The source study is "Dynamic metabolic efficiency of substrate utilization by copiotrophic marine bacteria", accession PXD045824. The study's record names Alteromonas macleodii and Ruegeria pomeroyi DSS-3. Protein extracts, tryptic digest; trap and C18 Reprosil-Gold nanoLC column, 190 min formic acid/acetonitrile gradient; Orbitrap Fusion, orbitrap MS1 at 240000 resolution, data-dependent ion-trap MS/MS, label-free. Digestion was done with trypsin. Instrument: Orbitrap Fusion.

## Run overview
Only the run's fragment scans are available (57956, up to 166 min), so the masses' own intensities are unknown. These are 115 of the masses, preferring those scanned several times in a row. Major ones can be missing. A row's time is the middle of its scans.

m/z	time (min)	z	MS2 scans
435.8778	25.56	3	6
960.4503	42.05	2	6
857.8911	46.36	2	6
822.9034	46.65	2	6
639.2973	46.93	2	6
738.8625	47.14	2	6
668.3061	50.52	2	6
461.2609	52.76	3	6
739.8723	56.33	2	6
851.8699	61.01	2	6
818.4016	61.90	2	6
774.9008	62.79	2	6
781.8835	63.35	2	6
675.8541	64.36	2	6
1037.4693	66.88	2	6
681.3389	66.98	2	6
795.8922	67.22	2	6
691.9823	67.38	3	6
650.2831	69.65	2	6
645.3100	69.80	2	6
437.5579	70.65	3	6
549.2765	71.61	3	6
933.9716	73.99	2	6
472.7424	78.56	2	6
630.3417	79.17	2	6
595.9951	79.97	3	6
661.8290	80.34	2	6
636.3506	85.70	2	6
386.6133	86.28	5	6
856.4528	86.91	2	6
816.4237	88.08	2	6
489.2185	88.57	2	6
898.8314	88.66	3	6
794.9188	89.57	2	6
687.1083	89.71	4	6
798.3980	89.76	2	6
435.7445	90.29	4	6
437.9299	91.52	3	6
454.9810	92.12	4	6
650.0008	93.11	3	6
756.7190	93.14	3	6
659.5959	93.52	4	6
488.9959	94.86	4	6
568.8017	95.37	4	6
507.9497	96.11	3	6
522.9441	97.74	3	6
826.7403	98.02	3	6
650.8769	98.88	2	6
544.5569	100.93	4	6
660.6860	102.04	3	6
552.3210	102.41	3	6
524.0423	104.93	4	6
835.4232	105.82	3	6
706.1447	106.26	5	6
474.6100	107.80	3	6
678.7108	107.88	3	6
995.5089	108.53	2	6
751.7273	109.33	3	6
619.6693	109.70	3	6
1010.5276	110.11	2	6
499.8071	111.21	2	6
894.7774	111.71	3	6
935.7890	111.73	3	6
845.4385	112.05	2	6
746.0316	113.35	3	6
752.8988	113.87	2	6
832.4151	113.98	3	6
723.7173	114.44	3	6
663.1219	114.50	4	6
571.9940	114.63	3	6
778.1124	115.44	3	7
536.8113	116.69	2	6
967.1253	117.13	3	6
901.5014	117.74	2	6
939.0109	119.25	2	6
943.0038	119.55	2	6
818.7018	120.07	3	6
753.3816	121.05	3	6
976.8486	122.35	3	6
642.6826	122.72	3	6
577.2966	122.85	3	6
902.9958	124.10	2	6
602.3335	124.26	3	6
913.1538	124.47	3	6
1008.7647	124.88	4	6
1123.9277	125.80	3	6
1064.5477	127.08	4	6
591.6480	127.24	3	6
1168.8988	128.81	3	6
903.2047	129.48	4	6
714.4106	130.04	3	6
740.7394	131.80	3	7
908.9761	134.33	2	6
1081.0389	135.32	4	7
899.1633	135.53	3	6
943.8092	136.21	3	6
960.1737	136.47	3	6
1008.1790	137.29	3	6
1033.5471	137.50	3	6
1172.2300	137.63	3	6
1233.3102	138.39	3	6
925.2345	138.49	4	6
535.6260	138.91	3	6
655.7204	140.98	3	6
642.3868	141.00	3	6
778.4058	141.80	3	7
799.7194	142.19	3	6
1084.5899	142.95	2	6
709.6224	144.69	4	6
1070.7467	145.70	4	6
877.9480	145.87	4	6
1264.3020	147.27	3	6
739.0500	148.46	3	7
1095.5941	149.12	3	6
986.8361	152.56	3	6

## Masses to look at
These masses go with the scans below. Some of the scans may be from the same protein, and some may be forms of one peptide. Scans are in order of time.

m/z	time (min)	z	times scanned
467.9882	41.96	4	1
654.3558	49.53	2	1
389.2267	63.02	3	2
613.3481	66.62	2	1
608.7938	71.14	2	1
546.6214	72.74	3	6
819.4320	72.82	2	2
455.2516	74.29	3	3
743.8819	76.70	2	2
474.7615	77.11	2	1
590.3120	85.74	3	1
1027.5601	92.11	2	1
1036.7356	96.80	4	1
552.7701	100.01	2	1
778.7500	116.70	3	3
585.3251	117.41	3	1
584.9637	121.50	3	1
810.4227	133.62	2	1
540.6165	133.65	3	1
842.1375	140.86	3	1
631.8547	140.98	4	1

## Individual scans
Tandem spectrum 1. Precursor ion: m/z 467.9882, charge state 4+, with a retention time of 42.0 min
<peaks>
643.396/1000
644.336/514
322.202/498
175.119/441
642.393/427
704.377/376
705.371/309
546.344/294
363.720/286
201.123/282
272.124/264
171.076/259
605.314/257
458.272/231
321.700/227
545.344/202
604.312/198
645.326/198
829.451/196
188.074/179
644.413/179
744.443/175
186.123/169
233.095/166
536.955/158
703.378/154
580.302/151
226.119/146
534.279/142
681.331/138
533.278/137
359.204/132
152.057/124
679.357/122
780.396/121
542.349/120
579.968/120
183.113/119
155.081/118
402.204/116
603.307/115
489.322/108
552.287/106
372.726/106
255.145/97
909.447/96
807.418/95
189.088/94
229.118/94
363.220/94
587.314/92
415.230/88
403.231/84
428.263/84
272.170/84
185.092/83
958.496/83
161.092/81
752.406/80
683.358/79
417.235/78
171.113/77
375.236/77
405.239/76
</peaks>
Proposed sequence: MESRPPNVEGKGEVSPR
Assignment confidence: 99%
Protein: Type II/IV secretion system protein, TadA subfamily (SPO3090, Q5LNW3)
Identified fragments:
y1 175.119
a2 233.095
y2-NH3 255.145
y2 272.170
y3 359.204
y8^2 415.230
y4 458.272
y15^3 536.955
y16^3 579.968
y16^3+i 580.302
y5 587.314
y6 644.336
y13^2 683.358
y14-H2O^2 752.406
y8 829.451
y9 958.496

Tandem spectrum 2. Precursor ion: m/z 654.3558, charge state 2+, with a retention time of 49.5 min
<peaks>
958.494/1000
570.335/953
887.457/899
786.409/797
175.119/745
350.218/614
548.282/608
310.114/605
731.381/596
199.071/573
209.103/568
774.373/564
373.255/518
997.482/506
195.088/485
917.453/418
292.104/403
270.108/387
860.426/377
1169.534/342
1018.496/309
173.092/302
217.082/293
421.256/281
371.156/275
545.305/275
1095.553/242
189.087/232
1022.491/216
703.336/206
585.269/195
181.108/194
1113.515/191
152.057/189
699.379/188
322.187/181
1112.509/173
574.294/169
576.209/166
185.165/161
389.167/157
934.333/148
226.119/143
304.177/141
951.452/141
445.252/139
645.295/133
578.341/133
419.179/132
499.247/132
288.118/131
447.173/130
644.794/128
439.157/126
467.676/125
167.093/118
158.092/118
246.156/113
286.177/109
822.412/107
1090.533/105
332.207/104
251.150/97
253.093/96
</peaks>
Proposed sequence: VIHALAEEAAQR
Assignment confidence: 99%
Protein: Adenylate/guanylate cyclase (SPOA0207, Q5LL22)
Identified fragments:
y1-NH3 158.092
y1 175.119
a2 185.165
int. IHA 322.187
b3-H2O 332.207
b3 350.218
b4 421.256
y4 445.252
y10^2 548.282
y5 574.294
y6 703.336
y7 774.373
y8 887.457
y9 958.494
y10 1095.553
Another precursor seems to contribute: HGDHEWGDVVR/2 at m/z 653.80, with b2 195.088, b3 310.114, y3 373.255, b4 447.173, y5 545.305, y6 731.381, y7 860.426, y8 997.482, y9 1112.509, y10 1169.534

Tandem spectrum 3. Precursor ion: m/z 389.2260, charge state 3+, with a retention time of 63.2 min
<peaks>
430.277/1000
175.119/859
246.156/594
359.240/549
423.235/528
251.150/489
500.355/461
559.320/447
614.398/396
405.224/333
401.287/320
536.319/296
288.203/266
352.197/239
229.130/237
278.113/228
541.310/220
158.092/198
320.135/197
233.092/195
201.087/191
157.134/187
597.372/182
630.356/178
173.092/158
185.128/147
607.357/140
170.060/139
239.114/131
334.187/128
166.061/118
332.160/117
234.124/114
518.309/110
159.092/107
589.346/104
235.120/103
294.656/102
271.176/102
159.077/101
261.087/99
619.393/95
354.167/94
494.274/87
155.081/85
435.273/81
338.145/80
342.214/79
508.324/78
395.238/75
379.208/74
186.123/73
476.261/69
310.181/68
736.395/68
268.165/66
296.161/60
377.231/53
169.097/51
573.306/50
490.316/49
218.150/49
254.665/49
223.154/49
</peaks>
Proposed sequence: IHTAIAEALAR
Assignment confidence: 99%
Protein: Adenylate/guanylate cyclase (SPOA0207, Q5LL22)
Identified fragments:
int. TA-H2O 155.081
int. AI-CO 157.134
y1-NH3 158.092
int. TA 173.092
y1 175.119
int. AI 185.128
int. AE 201.087
a2 223.154
y2-NH3 229.130
int. HT 239.114
y2 246.156
b2 251.150
b3-H2O 334.187
y3-NH3 342.214
b3 352.197
y3 359.240
a4 395.238
b4-H2O 405.224
b4 423.235
y4 430.277
a5 508.324
b5-H2O 518.309
b5 536.319
y5-H2O 541.310
y5 559.320
b6-H2O 589.346
b6 607.357
y6 630.356
b7 736.395

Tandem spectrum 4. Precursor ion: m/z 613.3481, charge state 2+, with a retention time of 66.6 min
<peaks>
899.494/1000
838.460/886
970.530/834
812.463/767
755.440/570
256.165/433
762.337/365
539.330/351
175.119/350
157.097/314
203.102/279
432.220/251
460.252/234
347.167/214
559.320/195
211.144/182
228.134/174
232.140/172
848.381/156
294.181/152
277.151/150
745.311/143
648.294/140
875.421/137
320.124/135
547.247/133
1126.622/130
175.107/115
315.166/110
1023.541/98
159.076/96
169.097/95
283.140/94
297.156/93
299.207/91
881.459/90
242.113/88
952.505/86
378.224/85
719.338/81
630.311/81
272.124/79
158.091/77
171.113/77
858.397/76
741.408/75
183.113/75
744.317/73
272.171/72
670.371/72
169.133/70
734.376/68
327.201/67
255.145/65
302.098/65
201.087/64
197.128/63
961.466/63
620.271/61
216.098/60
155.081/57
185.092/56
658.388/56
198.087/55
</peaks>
Proposed sequence: VGVASGPVVIGDR
Assignment confidence: 99%
Protein: Adenylate/guanylate cyclase (SPOA0207, Q5LL22)
Identified fragments:
int. GP 155.081
b2 157.097
y1-NH3 158.091
int. AS 159.076
int. PV-CO 169.133
int. VA 171.113
y1 175.119
int. PV 197.128
int. ASG-H2O 198.087
int. ASG 216.098
int. GVA 228.134
int. SGP 242.113
b3 256.165
a4 299.207
int. GVAS 315.166
b4 327.201
y3 347.167
y7^2 378.224
y4 460.252
y5 559.320
y6 658.388
y7 755.440
y8 812.463
y9 899.494
y10 970.530
y12 1126.622
Another precursor seems to contribute: SMKGDTVEIINTDAEGR/3 at m/z 612.63, with y2 232.140, y4 432.220, y5 547.247, b6 620.271, y6 648.294, b7 719.338, y7 762.337, b8 848.381, y8 875.421, b9 961.466

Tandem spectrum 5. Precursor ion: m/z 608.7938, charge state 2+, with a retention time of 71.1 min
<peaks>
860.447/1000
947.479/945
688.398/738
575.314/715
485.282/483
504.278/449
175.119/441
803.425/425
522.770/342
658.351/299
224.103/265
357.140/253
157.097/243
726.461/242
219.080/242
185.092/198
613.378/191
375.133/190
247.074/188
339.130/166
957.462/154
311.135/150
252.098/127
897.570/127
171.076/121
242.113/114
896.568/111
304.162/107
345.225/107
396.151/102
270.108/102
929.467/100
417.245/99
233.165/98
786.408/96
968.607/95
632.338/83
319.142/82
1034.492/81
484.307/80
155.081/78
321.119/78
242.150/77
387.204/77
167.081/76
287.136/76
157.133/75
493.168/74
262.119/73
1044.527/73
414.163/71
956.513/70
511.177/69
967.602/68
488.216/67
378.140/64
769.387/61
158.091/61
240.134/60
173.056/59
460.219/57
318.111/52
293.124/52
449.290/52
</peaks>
Proposed sequence: DGPSGDLASLER
Assignment confidence: 99%
Protein: Adenylate/guanylate cyclase (SPOA0207, Q5LL22)
Identified fragments:
int. GP 155.081
int. PS-CO 157.097
y1-NH3 158.091
int. PS-H2O 167.081
b2 173.056
y1 175.119
int. PS 185.092
a3 242.113
b3-H2O 252.098
b3 270.108
y2-NH3 287.136
y2 304.162
b4-H2O 339.130
b4 357.140
b5-H2O 396.151
b5 414.163
y3 417.245
y4 504.278
b6-H2O 511.177
y10^2 522.770
y5 575.314
y6 688.398
y7 803.425
y8 860.447
y9-H2O 929.467
y9 947.479
y10 1044.527
Another precursor seems to contribute: DMAGLLKPAAAR/2 at m/z 607.34, with b2 247.074, b3 318.111, b4 375.133, y5 485.282, b5 488.216, y6 613.378, y7 726.461, y9 896.568, y10 967.602

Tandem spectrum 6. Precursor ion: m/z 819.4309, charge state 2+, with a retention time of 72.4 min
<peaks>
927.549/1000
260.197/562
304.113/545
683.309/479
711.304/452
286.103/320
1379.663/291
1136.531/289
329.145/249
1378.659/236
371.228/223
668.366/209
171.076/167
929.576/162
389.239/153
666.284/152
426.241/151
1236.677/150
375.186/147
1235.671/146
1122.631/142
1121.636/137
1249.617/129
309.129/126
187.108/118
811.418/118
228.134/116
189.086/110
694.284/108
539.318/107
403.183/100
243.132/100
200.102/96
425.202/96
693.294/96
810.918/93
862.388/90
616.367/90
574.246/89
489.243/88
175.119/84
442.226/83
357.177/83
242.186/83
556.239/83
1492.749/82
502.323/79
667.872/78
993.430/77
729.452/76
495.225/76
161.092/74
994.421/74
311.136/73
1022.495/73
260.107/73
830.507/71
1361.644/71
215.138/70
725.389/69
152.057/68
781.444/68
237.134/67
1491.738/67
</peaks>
Proposed sequence: STDVNGHPTLNIELK
Assignment confidence: 99%
Protein: Small ribosomal subunit protein uS8 (rpsH, Q5LW44)
Identified fragments:
a2 161.092
b2-H2O 171.076
b2 189.086
int. TL 215.138
int. LN 228.134
y2-H2O 242.186
int. IE 243.132
y2 260.197
b3-H2O 286.103
b3 304.113
int. NGH 309.129
int. DVN 329.145
int. NIE 357.177
y3-H2O 371.228
a4 375.186
y3 389.239
b4 403.183
y4 502.323
int. PTLNI 539.318
b6-H2O 556.239
b6 574.246
y5 616.367
y12^2 667.872
int. PTLNIE 668.366
a7 683.309
b7-H2O 693.294
b7-NH3 694.284
b7 711.304
y13^2 725.389
y6 729.452
precursor-NH3^2 810.918
precursor-NH3^2+i 811.418
y8 927.549
b10 1022.495
y10 1121.636
y10+i 1122.631
b11 1136.531
y11 1235.671
y11+i 1236.677
b12 1249.617
b13-NH3 1361.644
b13 1378.659
b13+i 1379.663
b14 1491.738
b14+i 1492.749

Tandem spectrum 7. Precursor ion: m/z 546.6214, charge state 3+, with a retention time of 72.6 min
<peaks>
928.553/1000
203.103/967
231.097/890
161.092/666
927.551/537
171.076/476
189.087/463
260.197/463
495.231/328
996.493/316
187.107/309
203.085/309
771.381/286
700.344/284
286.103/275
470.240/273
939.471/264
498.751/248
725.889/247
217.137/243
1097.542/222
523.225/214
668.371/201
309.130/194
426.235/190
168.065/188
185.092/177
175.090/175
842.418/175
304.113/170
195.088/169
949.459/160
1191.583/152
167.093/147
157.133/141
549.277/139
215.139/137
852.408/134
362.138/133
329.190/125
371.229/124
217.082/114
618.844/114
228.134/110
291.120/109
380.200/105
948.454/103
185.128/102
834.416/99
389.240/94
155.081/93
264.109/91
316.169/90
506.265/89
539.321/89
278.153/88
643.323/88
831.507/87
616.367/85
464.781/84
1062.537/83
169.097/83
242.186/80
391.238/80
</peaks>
The same neutral mass as scan 6, in a different charge state and at about the same time. Shared peaks include scan 6's b2, b3, y2, y3, y5 and y8.
Proposed sequence: STDVNGHPTLNIELK
Assignment confidence: 90%
Protein: Small ribosomal subunit protein uS8 (rpsH, Q5LW44)
Identified fragments:
a2 161.092
b2-H2O 171.076
b2 189.087
y2-H2O 242.186
y2 260.197
b3-H2O 286.103
b3 304.113
int. NGH 309.130
y3-H2O 371.229
y3 389.240
int. PTLN 426.235
int. PTLNI 539.321
y5 616.367
y8 927.551

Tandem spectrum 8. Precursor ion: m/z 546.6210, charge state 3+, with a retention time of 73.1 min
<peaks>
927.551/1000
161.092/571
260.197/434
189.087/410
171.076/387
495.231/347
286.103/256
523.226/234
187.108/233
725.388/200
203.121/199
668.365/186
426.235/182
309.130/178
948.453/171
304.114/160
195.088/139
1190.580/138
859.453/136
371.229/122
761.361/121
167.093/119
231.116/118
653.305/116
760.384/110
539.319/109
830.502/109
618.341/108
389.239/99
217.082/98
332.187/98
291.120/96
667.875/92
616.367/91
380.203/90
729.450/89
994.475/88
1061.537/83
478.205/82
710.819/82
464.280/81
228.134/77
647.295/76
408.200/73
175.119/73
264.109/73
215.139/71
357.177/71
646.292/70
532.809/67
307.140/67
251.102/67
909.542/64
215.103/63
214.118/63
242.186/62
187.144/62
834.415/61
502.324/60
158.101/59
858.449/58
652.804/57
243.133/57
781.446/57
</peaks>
The same precursor as scan 7. Shared peaks include that scan's b2, b3, y2, y3, y5 and y8.
Proposed sequence: STDVNGHPTLNIELK
Assignment confidence: 99%
Protein: Small ribosomal subunit protein uS8 (rpsH, Q5LW44)
Identified fragments:
a2 161.092
int. GH-CO 167.093
b2-H2O 171.076
int. DV-CO 187.108
int. TL-CO 187.144
b2 189.087
int. GH 195.088
int. VN 214.118
int. DV 215.103
int. TL 215.139
int. TD 217.082
int. LN 228.134
y2-H2O 242.186
int. IE 243.133
y2 260.197
b3-H2O 286.103
b3 304.114
int. NGH 309.130
int. NIE 357.177
y3-H2O 371.229
y3 389.239
int. VNGH 408.200
int. PTLN 426.235
y8^2 464.280
y4 502.324
y9^2 532.809
int. PTLNI 539.319
y5 616.367
y11^2 618.341
y12^2 667.875
int. PTLNIE 668.365
y13^2 725.388
y6 729.450
y7 830.502
y8-H2O 909.542
y8 927.551

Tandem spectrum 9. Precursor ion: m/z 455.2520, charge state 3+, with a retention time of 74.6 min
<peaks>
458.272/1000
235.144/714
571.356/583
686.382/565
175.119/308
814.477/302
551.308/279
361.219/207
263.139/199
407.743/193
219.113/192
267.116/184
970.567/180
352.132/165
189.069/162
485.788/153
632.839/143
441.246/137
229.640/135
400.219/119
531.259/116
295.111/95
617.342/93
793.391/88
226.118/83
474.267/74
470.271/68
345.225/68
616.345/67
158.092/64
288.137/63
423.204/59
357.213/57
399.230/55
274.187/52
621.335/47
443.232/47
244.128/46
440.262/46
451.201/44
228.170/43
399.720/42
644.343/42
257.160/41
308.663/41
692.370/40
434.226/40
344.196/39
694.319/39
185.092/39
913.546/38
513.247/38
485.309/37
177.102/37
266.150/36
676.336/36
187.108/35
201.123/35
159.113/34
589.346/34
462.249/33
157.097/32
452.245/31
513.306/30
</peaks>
Proposed sequence: VYMGVKDIPSVR
Assignment confidence: 99%
Protein: Small ribosomal subunit protein uS8 (rpsH, Q5LW44)
Identified fragments:
int. GV 157.097
y1-NH3 158.092
int. SV-CO 159.113
y1 175.119
int. PS 185.092
int. SV 187.108
int. MG 189.069
int. VK 228.170
y4^2 229.640
a2 235.144
int. KD 244.128
y2-NH3 257.160
b2 263.139
int. YM-CO 267.116
y2 274.187
int. MGV 288.137
int. YM 295.111
y3-NH3 344.196
int. YMG 352.132
int. KDI 357.213
y3 361.219
y7-NH3^2 399.230
int. GVKD 400.219
y7^2 407.743
a4 423.204
y4-H2O 440.262
y4-NH3 441.246
b4 451.201
y4 458.272
y9^2 485.788
y10^2 551.308
y5 571.356
y11^2 632.839
y6 686.382
b7 793.391
y7 814.477
y8 913.546
y9 970.567

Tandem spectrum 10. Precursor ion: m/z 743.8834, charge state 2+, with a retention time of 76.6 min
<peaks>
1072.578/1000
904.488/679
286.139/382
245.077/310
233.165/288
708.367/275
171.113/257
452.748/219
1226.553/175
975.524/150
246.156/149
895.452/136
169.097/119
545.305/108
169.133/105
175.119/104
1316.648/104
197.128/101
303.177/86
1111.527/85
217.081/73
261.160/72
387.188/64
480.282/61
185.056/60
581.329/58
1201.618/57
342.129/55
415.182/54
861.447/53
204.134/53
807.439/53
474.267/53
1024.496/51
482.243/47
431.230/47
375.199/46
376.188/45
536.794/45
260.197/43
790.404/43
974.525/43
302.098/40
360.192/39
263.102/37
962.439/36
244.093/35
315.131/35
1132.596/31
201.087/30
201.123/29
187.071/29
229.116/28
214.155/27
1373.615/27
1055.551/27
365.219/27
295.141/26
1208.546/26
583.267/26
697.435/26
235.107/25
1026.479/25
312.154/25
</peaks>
Proposed sequence: GIDEPAPVYAVEAR
Assignment confidence: 99%
Protein: Adenylate/guanylate cyclase (SPOA0207, Q5LL22)
Identified fragments:
int. PA 169.097
int. PV-CO 169.133
b2 171.113
y1 175.119
int. PV 197.128
int. EA 201.087
int. DE-CO 217.081
int. YA 235.107
int. DE 245.077
y2 246.156
b3 286.139
int. DEP 342.129
int. PVY 360.192
int. PAPV 365.219
y3 375.199
a4 387.188
b4 415.182
int. APVY 431.230
y8^2 452.748
y4 474.267
y10^2 536.794
y5 545.305
b6 583.267
y6 708.367
y7-NH3 790.404
y7 807.439
y8 904.488
y9 975.524
y10-NH3 1055.551
y10 1072.578
y11 1201.618
y12 1316.648
Another precursor seems to contribute: LFDSEGEQTGYLK/2 at m/z 743.85, with y2 260.197, b2 261.160, b3 376.188, y4 480.282, y5 581.329, y8 895.452, y9 1024.496, y10 1111.527, y11 1226.553, y12 1373.615

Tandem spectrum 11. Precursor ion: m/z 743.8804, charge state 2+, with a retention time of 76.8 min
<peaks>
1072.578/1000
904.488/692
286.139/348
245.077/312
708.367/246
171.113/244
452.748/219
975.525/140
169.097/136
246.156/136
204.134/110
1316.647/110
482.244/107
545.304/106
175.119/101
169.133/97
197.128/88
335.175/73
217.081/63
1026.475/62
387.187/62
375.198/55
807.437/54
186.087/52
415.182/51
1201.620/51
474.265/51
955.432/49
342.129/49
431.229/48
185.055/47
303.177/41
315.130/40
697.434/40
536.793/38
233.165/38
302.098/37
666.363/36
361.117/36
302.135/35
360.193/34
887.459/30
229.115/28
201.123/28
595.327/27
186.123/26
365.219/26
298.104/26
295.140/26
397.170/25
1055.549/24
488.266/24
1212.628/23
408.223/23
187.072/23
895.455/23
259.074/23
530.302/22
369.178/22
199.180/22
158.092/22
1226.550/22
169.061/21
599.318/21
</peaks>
Same precursor as scan 10 and at about the same time. Recurring here: scan 10's y7, y8, y8^2, y9, y10, y10^2, y11 and y12.
Proposed sequence: GIDEPAPVYAVEAR
Assignment confidence: 99%
Protein: Adenylate/guanylate cyclase (SPOA0207, Q5LL22)
Identified fragments:
y1-NH3 158.092
int. PA 169.097
int. PV-CO 169.133
b2 171.113
y1 175.119
int. PV 197.128
int. DE-CO 217.081
int. DE 245.077
y2 246.156
b3 286.139
int. DEP 342.129
int. PVY 360.193
int. PAPV 365.219
y3 375.198
a4 387.187
b4-H2O 397.170
b4 415.182
int. APVY 431.229
y8^2 452.748
y4 474.265
y9^2 488.266
y10^2 536.793
y5 545.304
int. PAPVYA 599.318
y6 708.367
y7 807.437
y8-NH3 887.459
y8 904.488
y9 975.525
y10-NH3 1055.549
y10 1072.578
y11 1201.620
y12 1316.647
Another precursor seems to contribute: ANEM(ox)AC(cam)EAIFMGK/2 at m/z 744.32, with b2 186.087, y2 204.134, b3 315.130, y3 335.175, y4 482.244, y5 595.327, y6 666.363, y8 955.432, y9 1026.475

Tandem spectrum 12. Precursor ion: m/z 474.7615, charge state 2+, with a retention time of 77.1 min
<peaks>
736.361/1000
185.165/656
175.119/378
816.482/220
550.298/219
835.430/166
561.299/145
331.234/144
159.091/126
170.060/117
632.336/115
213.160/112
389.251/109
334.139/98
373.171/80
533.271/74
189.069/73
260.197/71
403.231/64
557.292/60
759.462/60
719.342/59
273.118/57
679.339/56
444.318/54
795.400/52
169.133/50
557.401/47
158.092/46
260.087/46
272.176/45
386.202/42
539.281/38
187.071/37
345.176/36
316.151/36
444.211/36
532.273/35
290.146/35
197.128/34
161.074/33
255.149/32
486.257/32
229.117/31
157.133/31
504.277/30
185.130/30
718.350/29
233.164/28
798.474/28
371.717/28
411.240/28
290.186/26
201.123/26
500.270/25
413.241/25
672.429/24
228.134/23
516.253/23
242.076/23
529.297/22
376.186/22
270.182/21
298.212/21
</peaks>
Proposed sequence: LVGEFLDR
Assignment confidence: 99%
Protein: Adenylate/guanylate cyclase (SPOA0207, Q5LL22)
Identified fragments:
y1-NH3 158.092
y1 175.119
a2 185.165
int. GE 187.071
int. LD-CO 201.123
b2 213.160
int. LD 229.117
b3 270.182
y2-NH3 273.118
y2 290.146
int. GEF 334.139
int. FLD 376.186
y3-NH3 386.202
y3 403.231
y4-NH3 533.271
y4 550.298
y5 679.339
y6-H2O 718.350
y6-NH3 719.342
y6 736.361
y7 835.430
Another precursor seems to contribute: WLKPVYAGDTLR/3 at m/z 473.60, with y3 389.251, y4 504.277, y5 561.299, y6 632.336, y7 795.400

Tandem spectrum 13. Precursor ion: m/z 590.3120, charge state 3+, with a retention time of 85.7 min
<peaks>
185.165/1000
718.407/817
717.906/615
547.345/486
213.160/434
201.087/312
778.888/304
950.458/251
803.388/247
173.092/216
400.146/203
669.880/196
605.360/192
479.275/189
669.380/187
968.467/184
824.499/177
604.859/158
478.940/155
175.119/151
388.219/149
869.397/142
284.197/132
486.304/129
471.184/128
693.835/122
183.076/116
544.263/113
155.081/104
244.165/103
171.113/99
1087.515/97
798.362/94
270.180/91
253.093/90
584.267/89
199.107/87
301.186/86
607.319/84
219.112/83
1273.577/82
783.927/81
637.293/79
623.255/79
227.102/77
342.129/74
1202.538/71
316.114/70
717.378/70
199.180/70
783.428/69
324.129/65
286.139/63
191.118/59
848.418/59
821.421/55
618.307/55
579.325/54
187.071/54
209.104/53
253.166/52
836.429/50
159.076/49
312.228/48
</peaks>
Proposed sequence: VIGLLADHFGQTESGPK
Assignment confidence: 99%
Protein: Adenylate/guanylate cyclase (SPOA0207, Q5LL22)
Identified fragments:
a2 185.165
b2 213.160
y2 244.165
b3 270.180
int. IGL 284.197
y3 301.186
int. ADH 324.129
y4 388.219
y10^2 544.263
y6 618.307
y12^2 637.293
y13^2 693.835
y15^2 778.888
y8 803.388
y9 950.458
y10 1087.515
y11 1202.538
y12 1273.577
Another precursor seems to contribute: LVVADVIAHDE/2 at m/z 590.81, with b3 312.228, y3 400.146, y4 471.184, y5 584.267, y7 798.362, y8 869.397, y9 968.467

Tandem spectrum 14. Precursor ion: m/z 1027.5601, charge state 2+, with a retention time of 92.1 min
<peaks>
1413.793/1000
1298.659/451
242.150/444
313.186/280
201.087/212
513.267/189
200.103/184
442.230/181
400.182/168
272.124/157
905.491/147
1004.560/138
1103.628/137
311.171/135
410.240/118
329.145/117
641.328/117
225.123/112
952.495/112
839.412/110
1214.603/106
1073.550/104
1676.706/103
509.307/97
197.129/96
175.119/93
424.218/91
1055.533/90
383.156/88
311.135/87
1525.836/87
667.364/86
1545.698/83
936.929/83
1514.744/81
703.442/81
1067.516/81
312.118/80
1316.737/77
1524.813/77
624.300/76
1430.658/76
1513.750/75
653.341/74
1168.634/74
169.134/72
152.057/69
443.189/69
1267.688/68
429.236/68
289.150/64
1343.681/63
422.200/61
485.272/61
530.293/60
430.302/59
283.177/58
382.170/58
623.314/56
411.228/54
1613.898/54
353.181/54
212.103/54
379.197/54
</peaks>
Proposed sequence: LQAEAQPGGVVVSDTTAALVK
Assignment confidence: 99%
Protein: Adenylate/guanylate cyclase (SPOA0207, Q5LL22)
Identified fragments:
int. QA 200.103
int. AE 201.087
int. PGG 212.103
b2-NH3 225.123
b2 242.150
int. AEA 272.124
int. QAE-H2O 311.135
int. PGGV 311.171
b3 313.186
int. QAE 329.145
int. QAEA 400.182
int. PGGVV 410.240
b4-H2O 424.218
y4 430.302
b4 442.230
a5 485.272
int. PGGVVV 509.307
b5 513.267
b6-H2O 623.314
b6-NH3 624.300
b6 641.328
y9 905.491
y10 1004.560
y11 1103.628
y14 1316.737
y15 1413.793
y16-NH3 1524.813

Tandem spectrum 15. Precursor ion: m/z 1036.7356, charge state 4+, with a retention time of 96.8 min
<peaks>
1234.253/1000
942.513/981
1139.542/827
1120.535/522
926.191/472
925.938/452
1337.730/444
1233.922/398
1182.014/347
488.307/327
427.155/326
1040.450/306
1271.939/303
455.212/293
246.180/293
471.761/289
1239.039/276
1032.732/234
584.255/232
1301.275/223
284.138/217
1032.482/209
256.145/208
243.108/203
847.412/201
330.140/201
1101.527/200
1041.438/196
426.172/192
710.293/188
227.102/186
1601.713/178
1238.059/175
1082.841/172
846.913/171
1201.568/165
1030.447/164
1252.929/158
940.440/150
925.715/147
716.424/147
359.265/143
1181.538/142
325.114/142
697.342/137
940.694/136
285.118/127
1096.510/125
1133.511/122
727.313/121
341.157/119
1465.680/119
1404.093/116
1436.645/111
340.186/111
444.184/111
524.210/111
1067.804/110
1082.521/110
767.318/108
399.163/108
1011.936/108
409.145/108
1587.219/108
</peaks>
Proposed sequence: none found

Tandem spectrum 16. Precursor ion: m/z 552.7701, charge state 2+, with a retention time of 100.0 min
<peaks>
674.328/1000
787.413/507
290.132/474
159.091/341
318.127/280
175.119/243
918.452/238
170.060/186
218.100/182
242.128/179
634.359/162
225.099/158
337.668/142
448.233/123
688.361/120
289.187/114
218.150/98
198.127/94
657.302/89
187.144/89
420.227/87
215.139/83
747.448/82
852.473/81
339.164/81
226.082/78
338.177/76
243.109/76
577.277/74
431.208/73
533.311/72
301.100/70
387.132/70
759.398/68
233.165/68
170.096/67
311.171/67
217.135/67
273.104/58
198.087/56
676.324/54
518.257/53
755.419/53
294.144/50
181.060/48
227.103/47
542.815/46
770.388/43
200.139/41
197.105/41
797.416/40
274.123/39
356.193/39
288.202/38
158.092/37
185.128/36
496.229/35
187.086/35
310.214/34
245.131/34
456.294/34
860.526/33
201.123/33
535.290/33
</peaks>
Proposed sequence: WMLPEC(cam)LR
Assignment confidence: 99%
Protein: Adenylate/guanylate cyclase (SPOA0207, Q5LL22)
Identified fragments:
y1-NH3 158.092
W immonium 159.091
y1 175.119
int. ML-CO 217.135
int. PE 227.103
int. ML 245.131
int. C(cam)L 274.123
y2 288.202
a2 290.132
b2 318.127
y5^2 337.668
int. PEC(cam) 387.132
b3 431.208
y3 448.233
y4 577.277
b5 657.302
y5 674.328
y6-NH3 770.388
y6 787.413
y7 918.452
Another precursor seems to contribute: QNLLTLMAAK/2 at m/z 551.82, with y2 218.150, b2 243.109, y3 289.187, b3 356.193, y4 420.227, y5 533.311, y6 634.359, y8 860.526

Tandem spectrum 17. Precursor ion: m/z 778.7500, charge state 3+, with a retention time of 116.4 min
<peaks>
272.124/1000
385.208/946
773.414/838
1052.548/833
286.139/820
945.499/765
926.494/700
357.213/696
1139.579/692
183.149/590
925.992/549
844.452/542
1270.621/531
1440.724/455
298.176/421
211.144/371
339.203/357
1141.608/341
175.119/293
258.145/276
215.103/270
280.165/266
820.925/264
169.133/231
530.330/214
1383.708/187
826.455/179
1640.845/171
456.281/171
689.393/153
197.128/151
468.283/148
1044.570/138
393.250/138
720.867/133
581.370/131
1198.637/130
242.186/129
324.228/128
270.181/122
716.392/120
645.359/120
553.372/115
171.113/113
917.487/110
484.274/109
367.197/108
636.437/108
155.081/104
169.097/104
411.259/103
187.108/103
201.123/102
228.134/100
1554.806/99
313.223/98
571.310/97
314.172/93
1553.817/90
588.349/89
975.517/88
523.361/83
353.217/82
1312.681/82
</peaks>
Proposed sequence: VDGLVPISLGLMSPEHTNSIVR
Assignment confidence: 90%
Protein: Adenylate/guanylate cyclase (SPOA0207, Q5LL22)
Identified fragments:
int. VP-CO 169.133
int. GL 171.113
y1 175.119
int. PI-CO 183.149
a2 187.108
int. VP 197.128
int. IS 201.123
int. PI 211.144
b2 215.103
int. SLG 258.145
int. GLV 270.181
b3 272.124
int. PIS-H2O 280.165
int. DGL 286.139
int. PIS 298.176
a4 357.213
b4-H2O 367.197
b4 385.208
int. PISL 411.259
a5 456.281
int. PISLG 468.283
b5 484.274
y5 588.349
y6 689.393
y13^2 720.867
y15^2 820.925
y7 826.455
y17-NH3^2 917.487
y17^2 925.992
y17^2+i 926.494
y9 1052.548
y10 1139.579
y11 1270.621
y12 1383.708
y13 1440.724
y14 1553.817
y15 1640.845
Another precursor seems to contribute: IKAPLIIEAANGPVTAGADEILR/3 at m/z 778.11, with b2 242.186, b3 313.223, b5 523.361, y4 530.330, y5 645.359, y6 716.392, y7 773.414, y8 844.452, y9 945.499, y10 1044.570, y12 1198.637, y13 1312.681

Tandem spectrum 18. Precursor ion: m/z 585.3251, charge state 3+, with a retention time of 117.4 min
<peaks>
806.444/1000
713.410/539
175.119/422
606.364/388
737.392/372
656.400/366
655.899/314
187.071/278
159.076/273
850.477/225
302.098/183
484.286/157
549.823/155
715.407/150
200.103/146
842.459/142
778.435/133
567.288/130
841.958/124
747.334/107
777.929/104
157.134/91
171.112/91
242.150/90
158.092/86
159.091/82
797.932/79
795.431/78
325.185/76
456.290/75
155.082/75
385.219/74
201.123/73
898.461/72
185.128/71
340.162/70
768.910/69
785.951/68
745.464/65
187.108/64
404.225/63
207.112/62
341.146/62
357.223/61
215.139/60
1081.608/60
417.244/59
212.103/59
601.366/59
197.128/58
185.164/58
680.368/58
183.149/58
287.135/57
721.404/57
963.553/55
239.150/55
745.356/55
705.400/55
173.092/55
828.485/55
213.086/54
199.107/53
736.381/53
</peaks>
Proposed sequence: AAGEDVLNRINALIER
Assignment confidence: 99%
Protein: Adenylate/guanylate cyclase (SPOA0207, Q5LL22)
Identified fragments:
int. AL-CO 157.134
y1-NH3 158.092
int. GE-CO 159.076
y1 175.119
int. AL 185.128
int. GE 187.071
b3 200.103
y2-NH3 287.135
int. GED 302.098
y3 417.244
y8-NH3^2 484.286
y9^2 549.823
y5 601.366
y10^2 606.364
y11^2 655.899
y11^2+i 656.400
y12^2 713.410
y6 715.407
y13^2 777.929
y13^2+i 778.435
y14-NH3^2 797.932
y14^2 806.444
y7 828.485
y15^2 841.958
y15^2+i 842.459
y9-NH3 1081.608

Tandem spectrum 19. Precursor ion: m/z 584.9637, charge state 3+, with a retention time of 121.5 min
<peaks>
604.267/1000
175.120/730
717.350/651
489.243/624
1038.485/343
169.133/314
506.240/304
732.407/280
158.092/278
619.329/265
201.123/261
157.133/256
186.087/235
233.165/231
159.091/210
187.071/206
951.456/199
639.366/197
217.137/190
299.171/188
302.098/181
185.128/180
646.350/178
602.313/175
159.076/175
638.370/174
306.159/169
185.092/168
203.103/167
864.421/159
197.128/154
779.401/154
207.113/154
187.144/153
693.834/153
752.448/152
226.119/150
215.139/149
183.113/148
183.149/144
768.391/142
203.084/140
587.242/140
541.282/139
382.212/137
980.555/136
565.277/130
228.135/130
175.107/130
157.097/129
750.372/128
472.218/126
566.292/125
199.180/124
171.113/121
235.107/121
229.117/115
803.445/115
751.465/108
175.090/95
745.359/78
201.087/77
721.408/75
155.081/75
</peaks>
Proposed sequence: TTTLNALSSFIDNAER
Assignment confidence: 99%
Protein: Type II/IV secretion system protein, TadA subfamily (SPO3090, Q5LNW3)
Identified fragments:
y1-NH3 158.092
a2 175.107
y1 175.120
b2-H2O 185.092
b2 203.103
int. LNA 299.171
y4-NH3 472.218
y4 489.243
y5-NH3 587.242
b6 602.313
y5 604.267
y6 717.350
y7 864.421
y8 951.456
y9 1038.485

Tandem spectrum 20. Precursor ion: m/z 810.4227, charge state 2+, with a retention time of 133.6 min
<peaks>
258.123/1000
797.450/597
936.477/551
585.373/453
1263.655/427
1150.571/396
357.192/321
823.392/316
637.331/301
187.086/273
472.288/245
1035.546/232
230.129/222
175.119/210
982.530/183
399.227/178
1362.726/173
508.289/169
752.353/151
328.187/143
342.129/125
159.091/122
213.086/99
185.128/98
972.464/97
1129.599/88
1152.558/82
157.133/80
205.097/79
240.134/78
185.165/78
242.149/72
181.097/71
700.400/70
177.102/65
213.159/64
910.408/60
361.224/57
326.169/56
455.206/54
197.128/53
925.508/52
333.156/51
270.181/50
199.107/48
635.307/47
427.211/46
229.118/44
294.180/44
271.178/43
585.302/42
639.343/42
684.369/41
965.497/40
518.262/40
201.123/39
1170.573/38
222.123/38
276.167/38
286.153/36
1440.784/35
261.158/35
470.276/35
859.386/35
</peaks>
Proposed sequence: AWVLDVLADEGYIR
Assignment confidence: 99%
Protein: Small ribosomal subunit protein uS8 (rpsH, Q5LW44)
Identified fragments:
int. LA-CO 157.133
W immonium 159.091
y1 175.119
int. LA 185.128
int. VL-CO 185.165
int. LD-CO 201.123
int. VL 213.159
int. LD 229.118
a2 230.129
b2 258.123
y2-NH3 271.178
int. WV 286.153
int. VLD 328.187
b3 357.192
b4 470.276
y4 508.289
b5 585.302
y5 637.331
b6 684.369
y6 752.353
b7 797.450
y7 823.392
y8 936.477
y9 1035.546
y10 1150.571
y11 1263.655
y12 1362.726

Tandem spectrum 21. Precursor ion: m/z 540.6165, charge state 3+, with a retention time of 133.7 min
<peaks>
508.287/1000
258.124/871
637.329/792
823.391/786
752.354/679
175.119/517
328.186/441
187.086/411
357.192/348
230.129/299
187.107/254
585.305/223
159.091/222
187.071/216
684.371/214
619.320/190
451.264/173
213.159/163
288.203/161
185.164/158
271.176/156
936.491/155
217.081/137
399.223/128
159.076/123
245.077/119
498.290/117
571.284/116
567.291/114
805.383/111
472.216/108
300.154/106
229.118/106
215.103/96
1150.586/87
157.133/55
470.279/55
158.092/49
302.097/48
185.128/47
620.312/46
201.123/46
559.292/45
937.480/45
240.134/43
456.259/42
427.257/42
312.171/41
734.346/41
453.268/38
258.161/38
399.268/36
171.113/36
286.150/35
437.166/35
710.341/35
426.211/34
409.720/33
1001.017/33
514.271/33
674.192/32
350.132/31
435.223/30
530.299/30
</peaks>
Same neutral mass as scan 20, in a different charge state and at about the same time. Recurring here: scan 20's b6, y1, y4, y5, y6, y7, y8 and y10.
Proposed sequence: AWVLDVLADEGYIR
Assignment confidence: 99%
Protein: Small ribosomal subunit protein uS8 (rpsH, Q5LW44)
Identified fragments:
int. LA-CO 157.133
y1-NH3 158.092
int. AD-CO 159.076
W immonium 159.091
y1 175.119
int. LA 185.128
int. VL-CO 185.164
int. AD 187.071
int. DV-CO 187.107
int. LD-CO 201.123
int. VL 213.159
int. DV 215.103
int. DE-CO 217.081
int. LD 229.118
a2 230.129
int. DE 245.077
b2 258.124
y2-NH3 271.176
y2 288.203
int. LAD 300.154
int. DEG 302.097
int. VLD 328.186
int. EGY 350.132
b3 357.192
int. DVLA 399.223
int. VLDV 427.257
y3 451.264
b4 470.279
y4 508.287
b5-H2O 567.291
b5 585.305
y5-H2O 619.320
y5-NH3 620.312
y5 637.329
b6 684.371
y6-H2O 734.346
y6 752.354
y7-H2O 805.383
y7 823.391
y8 936.491
y10 1150.586

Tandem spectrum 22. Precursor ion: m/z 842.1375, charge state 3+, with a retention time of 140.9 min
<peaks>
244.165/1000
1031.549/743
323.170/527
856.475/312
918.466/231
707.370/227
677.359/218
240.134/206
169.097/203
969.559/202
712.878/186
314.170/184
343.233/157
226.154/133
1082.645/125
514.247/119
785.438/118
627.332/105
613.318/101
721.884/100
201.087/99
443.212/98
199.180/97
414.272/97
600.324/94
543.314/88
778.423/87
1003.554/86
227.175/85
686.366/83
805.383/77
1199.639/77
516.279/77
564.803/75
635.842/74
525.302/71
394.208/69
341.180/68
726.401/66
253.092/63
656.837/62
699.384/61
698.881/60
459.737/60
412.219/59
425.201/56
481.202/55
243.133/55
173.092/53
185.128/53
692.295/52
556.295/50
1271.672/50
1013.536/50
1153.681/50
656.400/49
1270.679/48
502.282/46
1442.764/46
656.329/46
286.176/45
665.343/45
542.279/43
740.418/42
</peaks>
Proposed sequence: LLLDHDPNLPAATALLAELEAVPK
Assignment confidence: 99%
Protein: Adenylate/guanylate cyclase (SPOA0207, Q5LL22)
Identified fragments:
int. PA 169.097
int. AT 173.092
int. AL 185.128
a2 199.180
int. AE 201.087
y2-H2O 226.154
b2 227.175
int. PAA 240.134
int. EL 243.133
y2 244.165
int. DH 253.092
int. TAL 286.176
int. LAE 314.170
int. PAAT 341.180
y3 343.233
int. PAATA 412.219
y4 414.272
int. AELE 443.212
b8^2 459.737
int. LDHD 481.202
b9^2 516.279
y5-H2O 525.302
y5 543.314
b10-NH3^2 556.295
b10^2 564.803
b11^2 600.324
b12-NH3^2 627.332
b12^2 635.842
y6 656.400
b13-H2O^2 677.359
b13^2 686.366
b6 707.370
b14-H2O^2 712.878
b14^2 721.884
b15^2 778.423
y7 785.438
y8 856.475
b8 918.466
y9 969.559
a9 1003.554
b9-H2O 1013.536
b9 1031.549
y10 1082.645
y11 1153.681
b11 1199.639
b12 1270.679
b12+i 1271.672
b14 1442.764

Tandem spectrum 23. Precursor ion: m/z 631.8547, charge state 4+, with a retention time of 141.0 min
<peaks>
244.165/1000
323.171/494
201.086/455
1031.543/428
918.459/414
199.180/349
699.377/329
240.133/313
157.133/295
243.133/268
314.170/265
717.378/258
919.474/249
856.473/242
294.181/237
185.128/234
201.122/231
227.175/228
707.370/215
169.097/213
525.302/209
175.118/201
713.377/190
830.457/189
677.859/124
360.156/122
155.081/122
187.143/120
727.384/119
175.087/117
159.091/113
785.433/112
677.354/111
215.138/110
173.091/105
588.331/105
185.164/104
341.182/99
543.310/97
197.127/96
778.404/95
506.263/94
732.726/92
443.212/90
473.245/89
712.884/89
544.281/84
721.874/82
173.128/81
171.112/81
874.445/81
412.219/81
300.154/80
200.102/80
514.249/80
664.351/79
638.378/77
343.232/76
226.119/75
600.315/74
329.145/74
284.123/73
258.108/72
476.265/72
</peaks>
Same neutral mass as scan 22, in a different charge state and at about the same time. Shared peaks include scan 22's b9, b11^2, b14^2, y2, y3, y5, y7 and y8.
Proposed sequence: LLLDHDPNLPAATALLAELEAVPK
Assignment confidence: 90%
Protein: Adenylate/guanylate cyclase (SPOA0207, Q5LL22)
Identified fragments:
a2 199.180
b2 227.175
int. PAA 240.133
y2 244.165
int. EAV 300.154
int. LAE 314.170
int. PAAT 341.182
y3 343.232
int. PAATA 412.219
int. AELE 443.212
y5-H2O 525.302
y5 543.310
b11^2 600.315
y6-H2O 638.378
b13-H2O^2 677.354
b13-NH3^2 677.859
b6 707.370
b14-H2O^2 712.884
b14-NH3^2 713.377
b14^2 721.874
y7 785.433
y8 856.473
b8 918.459
b9 1031.543

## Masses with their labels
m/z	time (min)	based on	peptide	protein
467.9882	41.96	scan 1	MESRPPNVEGKGEVSPR	Type II/IV secretion system protein, TadA subfamily (Q5LNW3)
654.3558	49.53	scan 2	VIHALAEEAAQR	Adenylate/guanylate cyclase (Q5LL22)
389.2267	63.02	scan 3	IHTAIAEALAR	Adenylate/guanylate cyclase (Q5LL22)
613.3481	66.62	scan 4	VGVASGPVVIGDR	Adenylate/guanylate cyclase (Q5LL22)
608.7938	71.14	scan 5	DGPSGDLASLER	Adenylate/guanylate cyclase (Q5LL22)
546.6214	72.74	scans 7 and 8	STDVNGHPTLNIELK	rpsH
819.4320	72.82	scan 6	STDVNGHPTLNIELK	rpsH
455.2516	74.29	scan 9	VYMGVKDIPSVR	rpsH
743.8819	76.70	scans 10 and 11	GIDEPAPVYAVEAR	Adenylate/guanylate cyclase (Q5LL22)
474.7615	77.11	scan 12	LVGEFLDR	Adenylate/guanylate cyclase (Q5LL22)
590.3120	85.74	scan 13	VIGLLADHFGQTESGPK	Adenylate/guanylate cyclase (Q5LL22)
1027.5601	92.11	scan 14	LQAEAQPGGVVVSDTTAALVK	Adenylate/guanylate cyclase (Q5LL22)
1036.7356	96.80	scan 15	unknown	-
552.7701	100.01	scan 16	WMLPEC(cam)LR	Adenylate/guanylate cyclase (Q5LL22)
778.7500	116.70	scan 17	VDGLVPISLGLMSPEHTNSIVR	Adenylate/guanylate cyclase (Q5LL22)
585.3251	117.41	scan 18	AAGEDVLNRINALIER	Adenylate/guanylate cyclase (Q5LL22)
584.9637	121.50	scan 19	TTTLNALSSFIDNAER	Type II/IV secretion system protein, TadA subfamily (Q5LNW3)
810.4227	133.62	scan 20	AWVLDVLADEGYIR	rpsH
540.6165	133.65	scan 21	AWVLDVLADEGYIR	rpsH
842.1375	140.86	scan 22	LLLDHDPNLPAATALLAELEAVPK	Adenylate/guanylate cyclase (Q5LL22)
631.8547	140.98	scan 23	LLLDHDPNLPAATALLAELEAVPK	Adenylate/guanylate cyclase (Q5LL22)

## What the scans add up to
- Scans 1 and 19: 2 peptides of Type II/IV secretion system protein, TadA subfamily (SPO3090, Q5LNW3). These scans cover residues 267-282 and 302-318 of its 479 residues.
- Scans 2, 3, 4, 5, 10, 11, 12, 13, 14, 16, 17, 18, 22 and 23: 12 peptides of Adenylate/guanylate cyclase (SPOA0207, Q5LL22). These scans cover residues 181-193, 215-235, 250-263, 319-326, 353-376, 389-405, 452-473, 624-634, 725-740, 962-985 and 993-1000 of its 1008 residues.
- Scans 6, 7, 8, 9, 20 and 21: 3 peptides of Small ribosomal subunit protein uS8 (rpsH, Q5LW44). These scans cover residues 32-45, 50-64 and 85-96 of its 130 residues.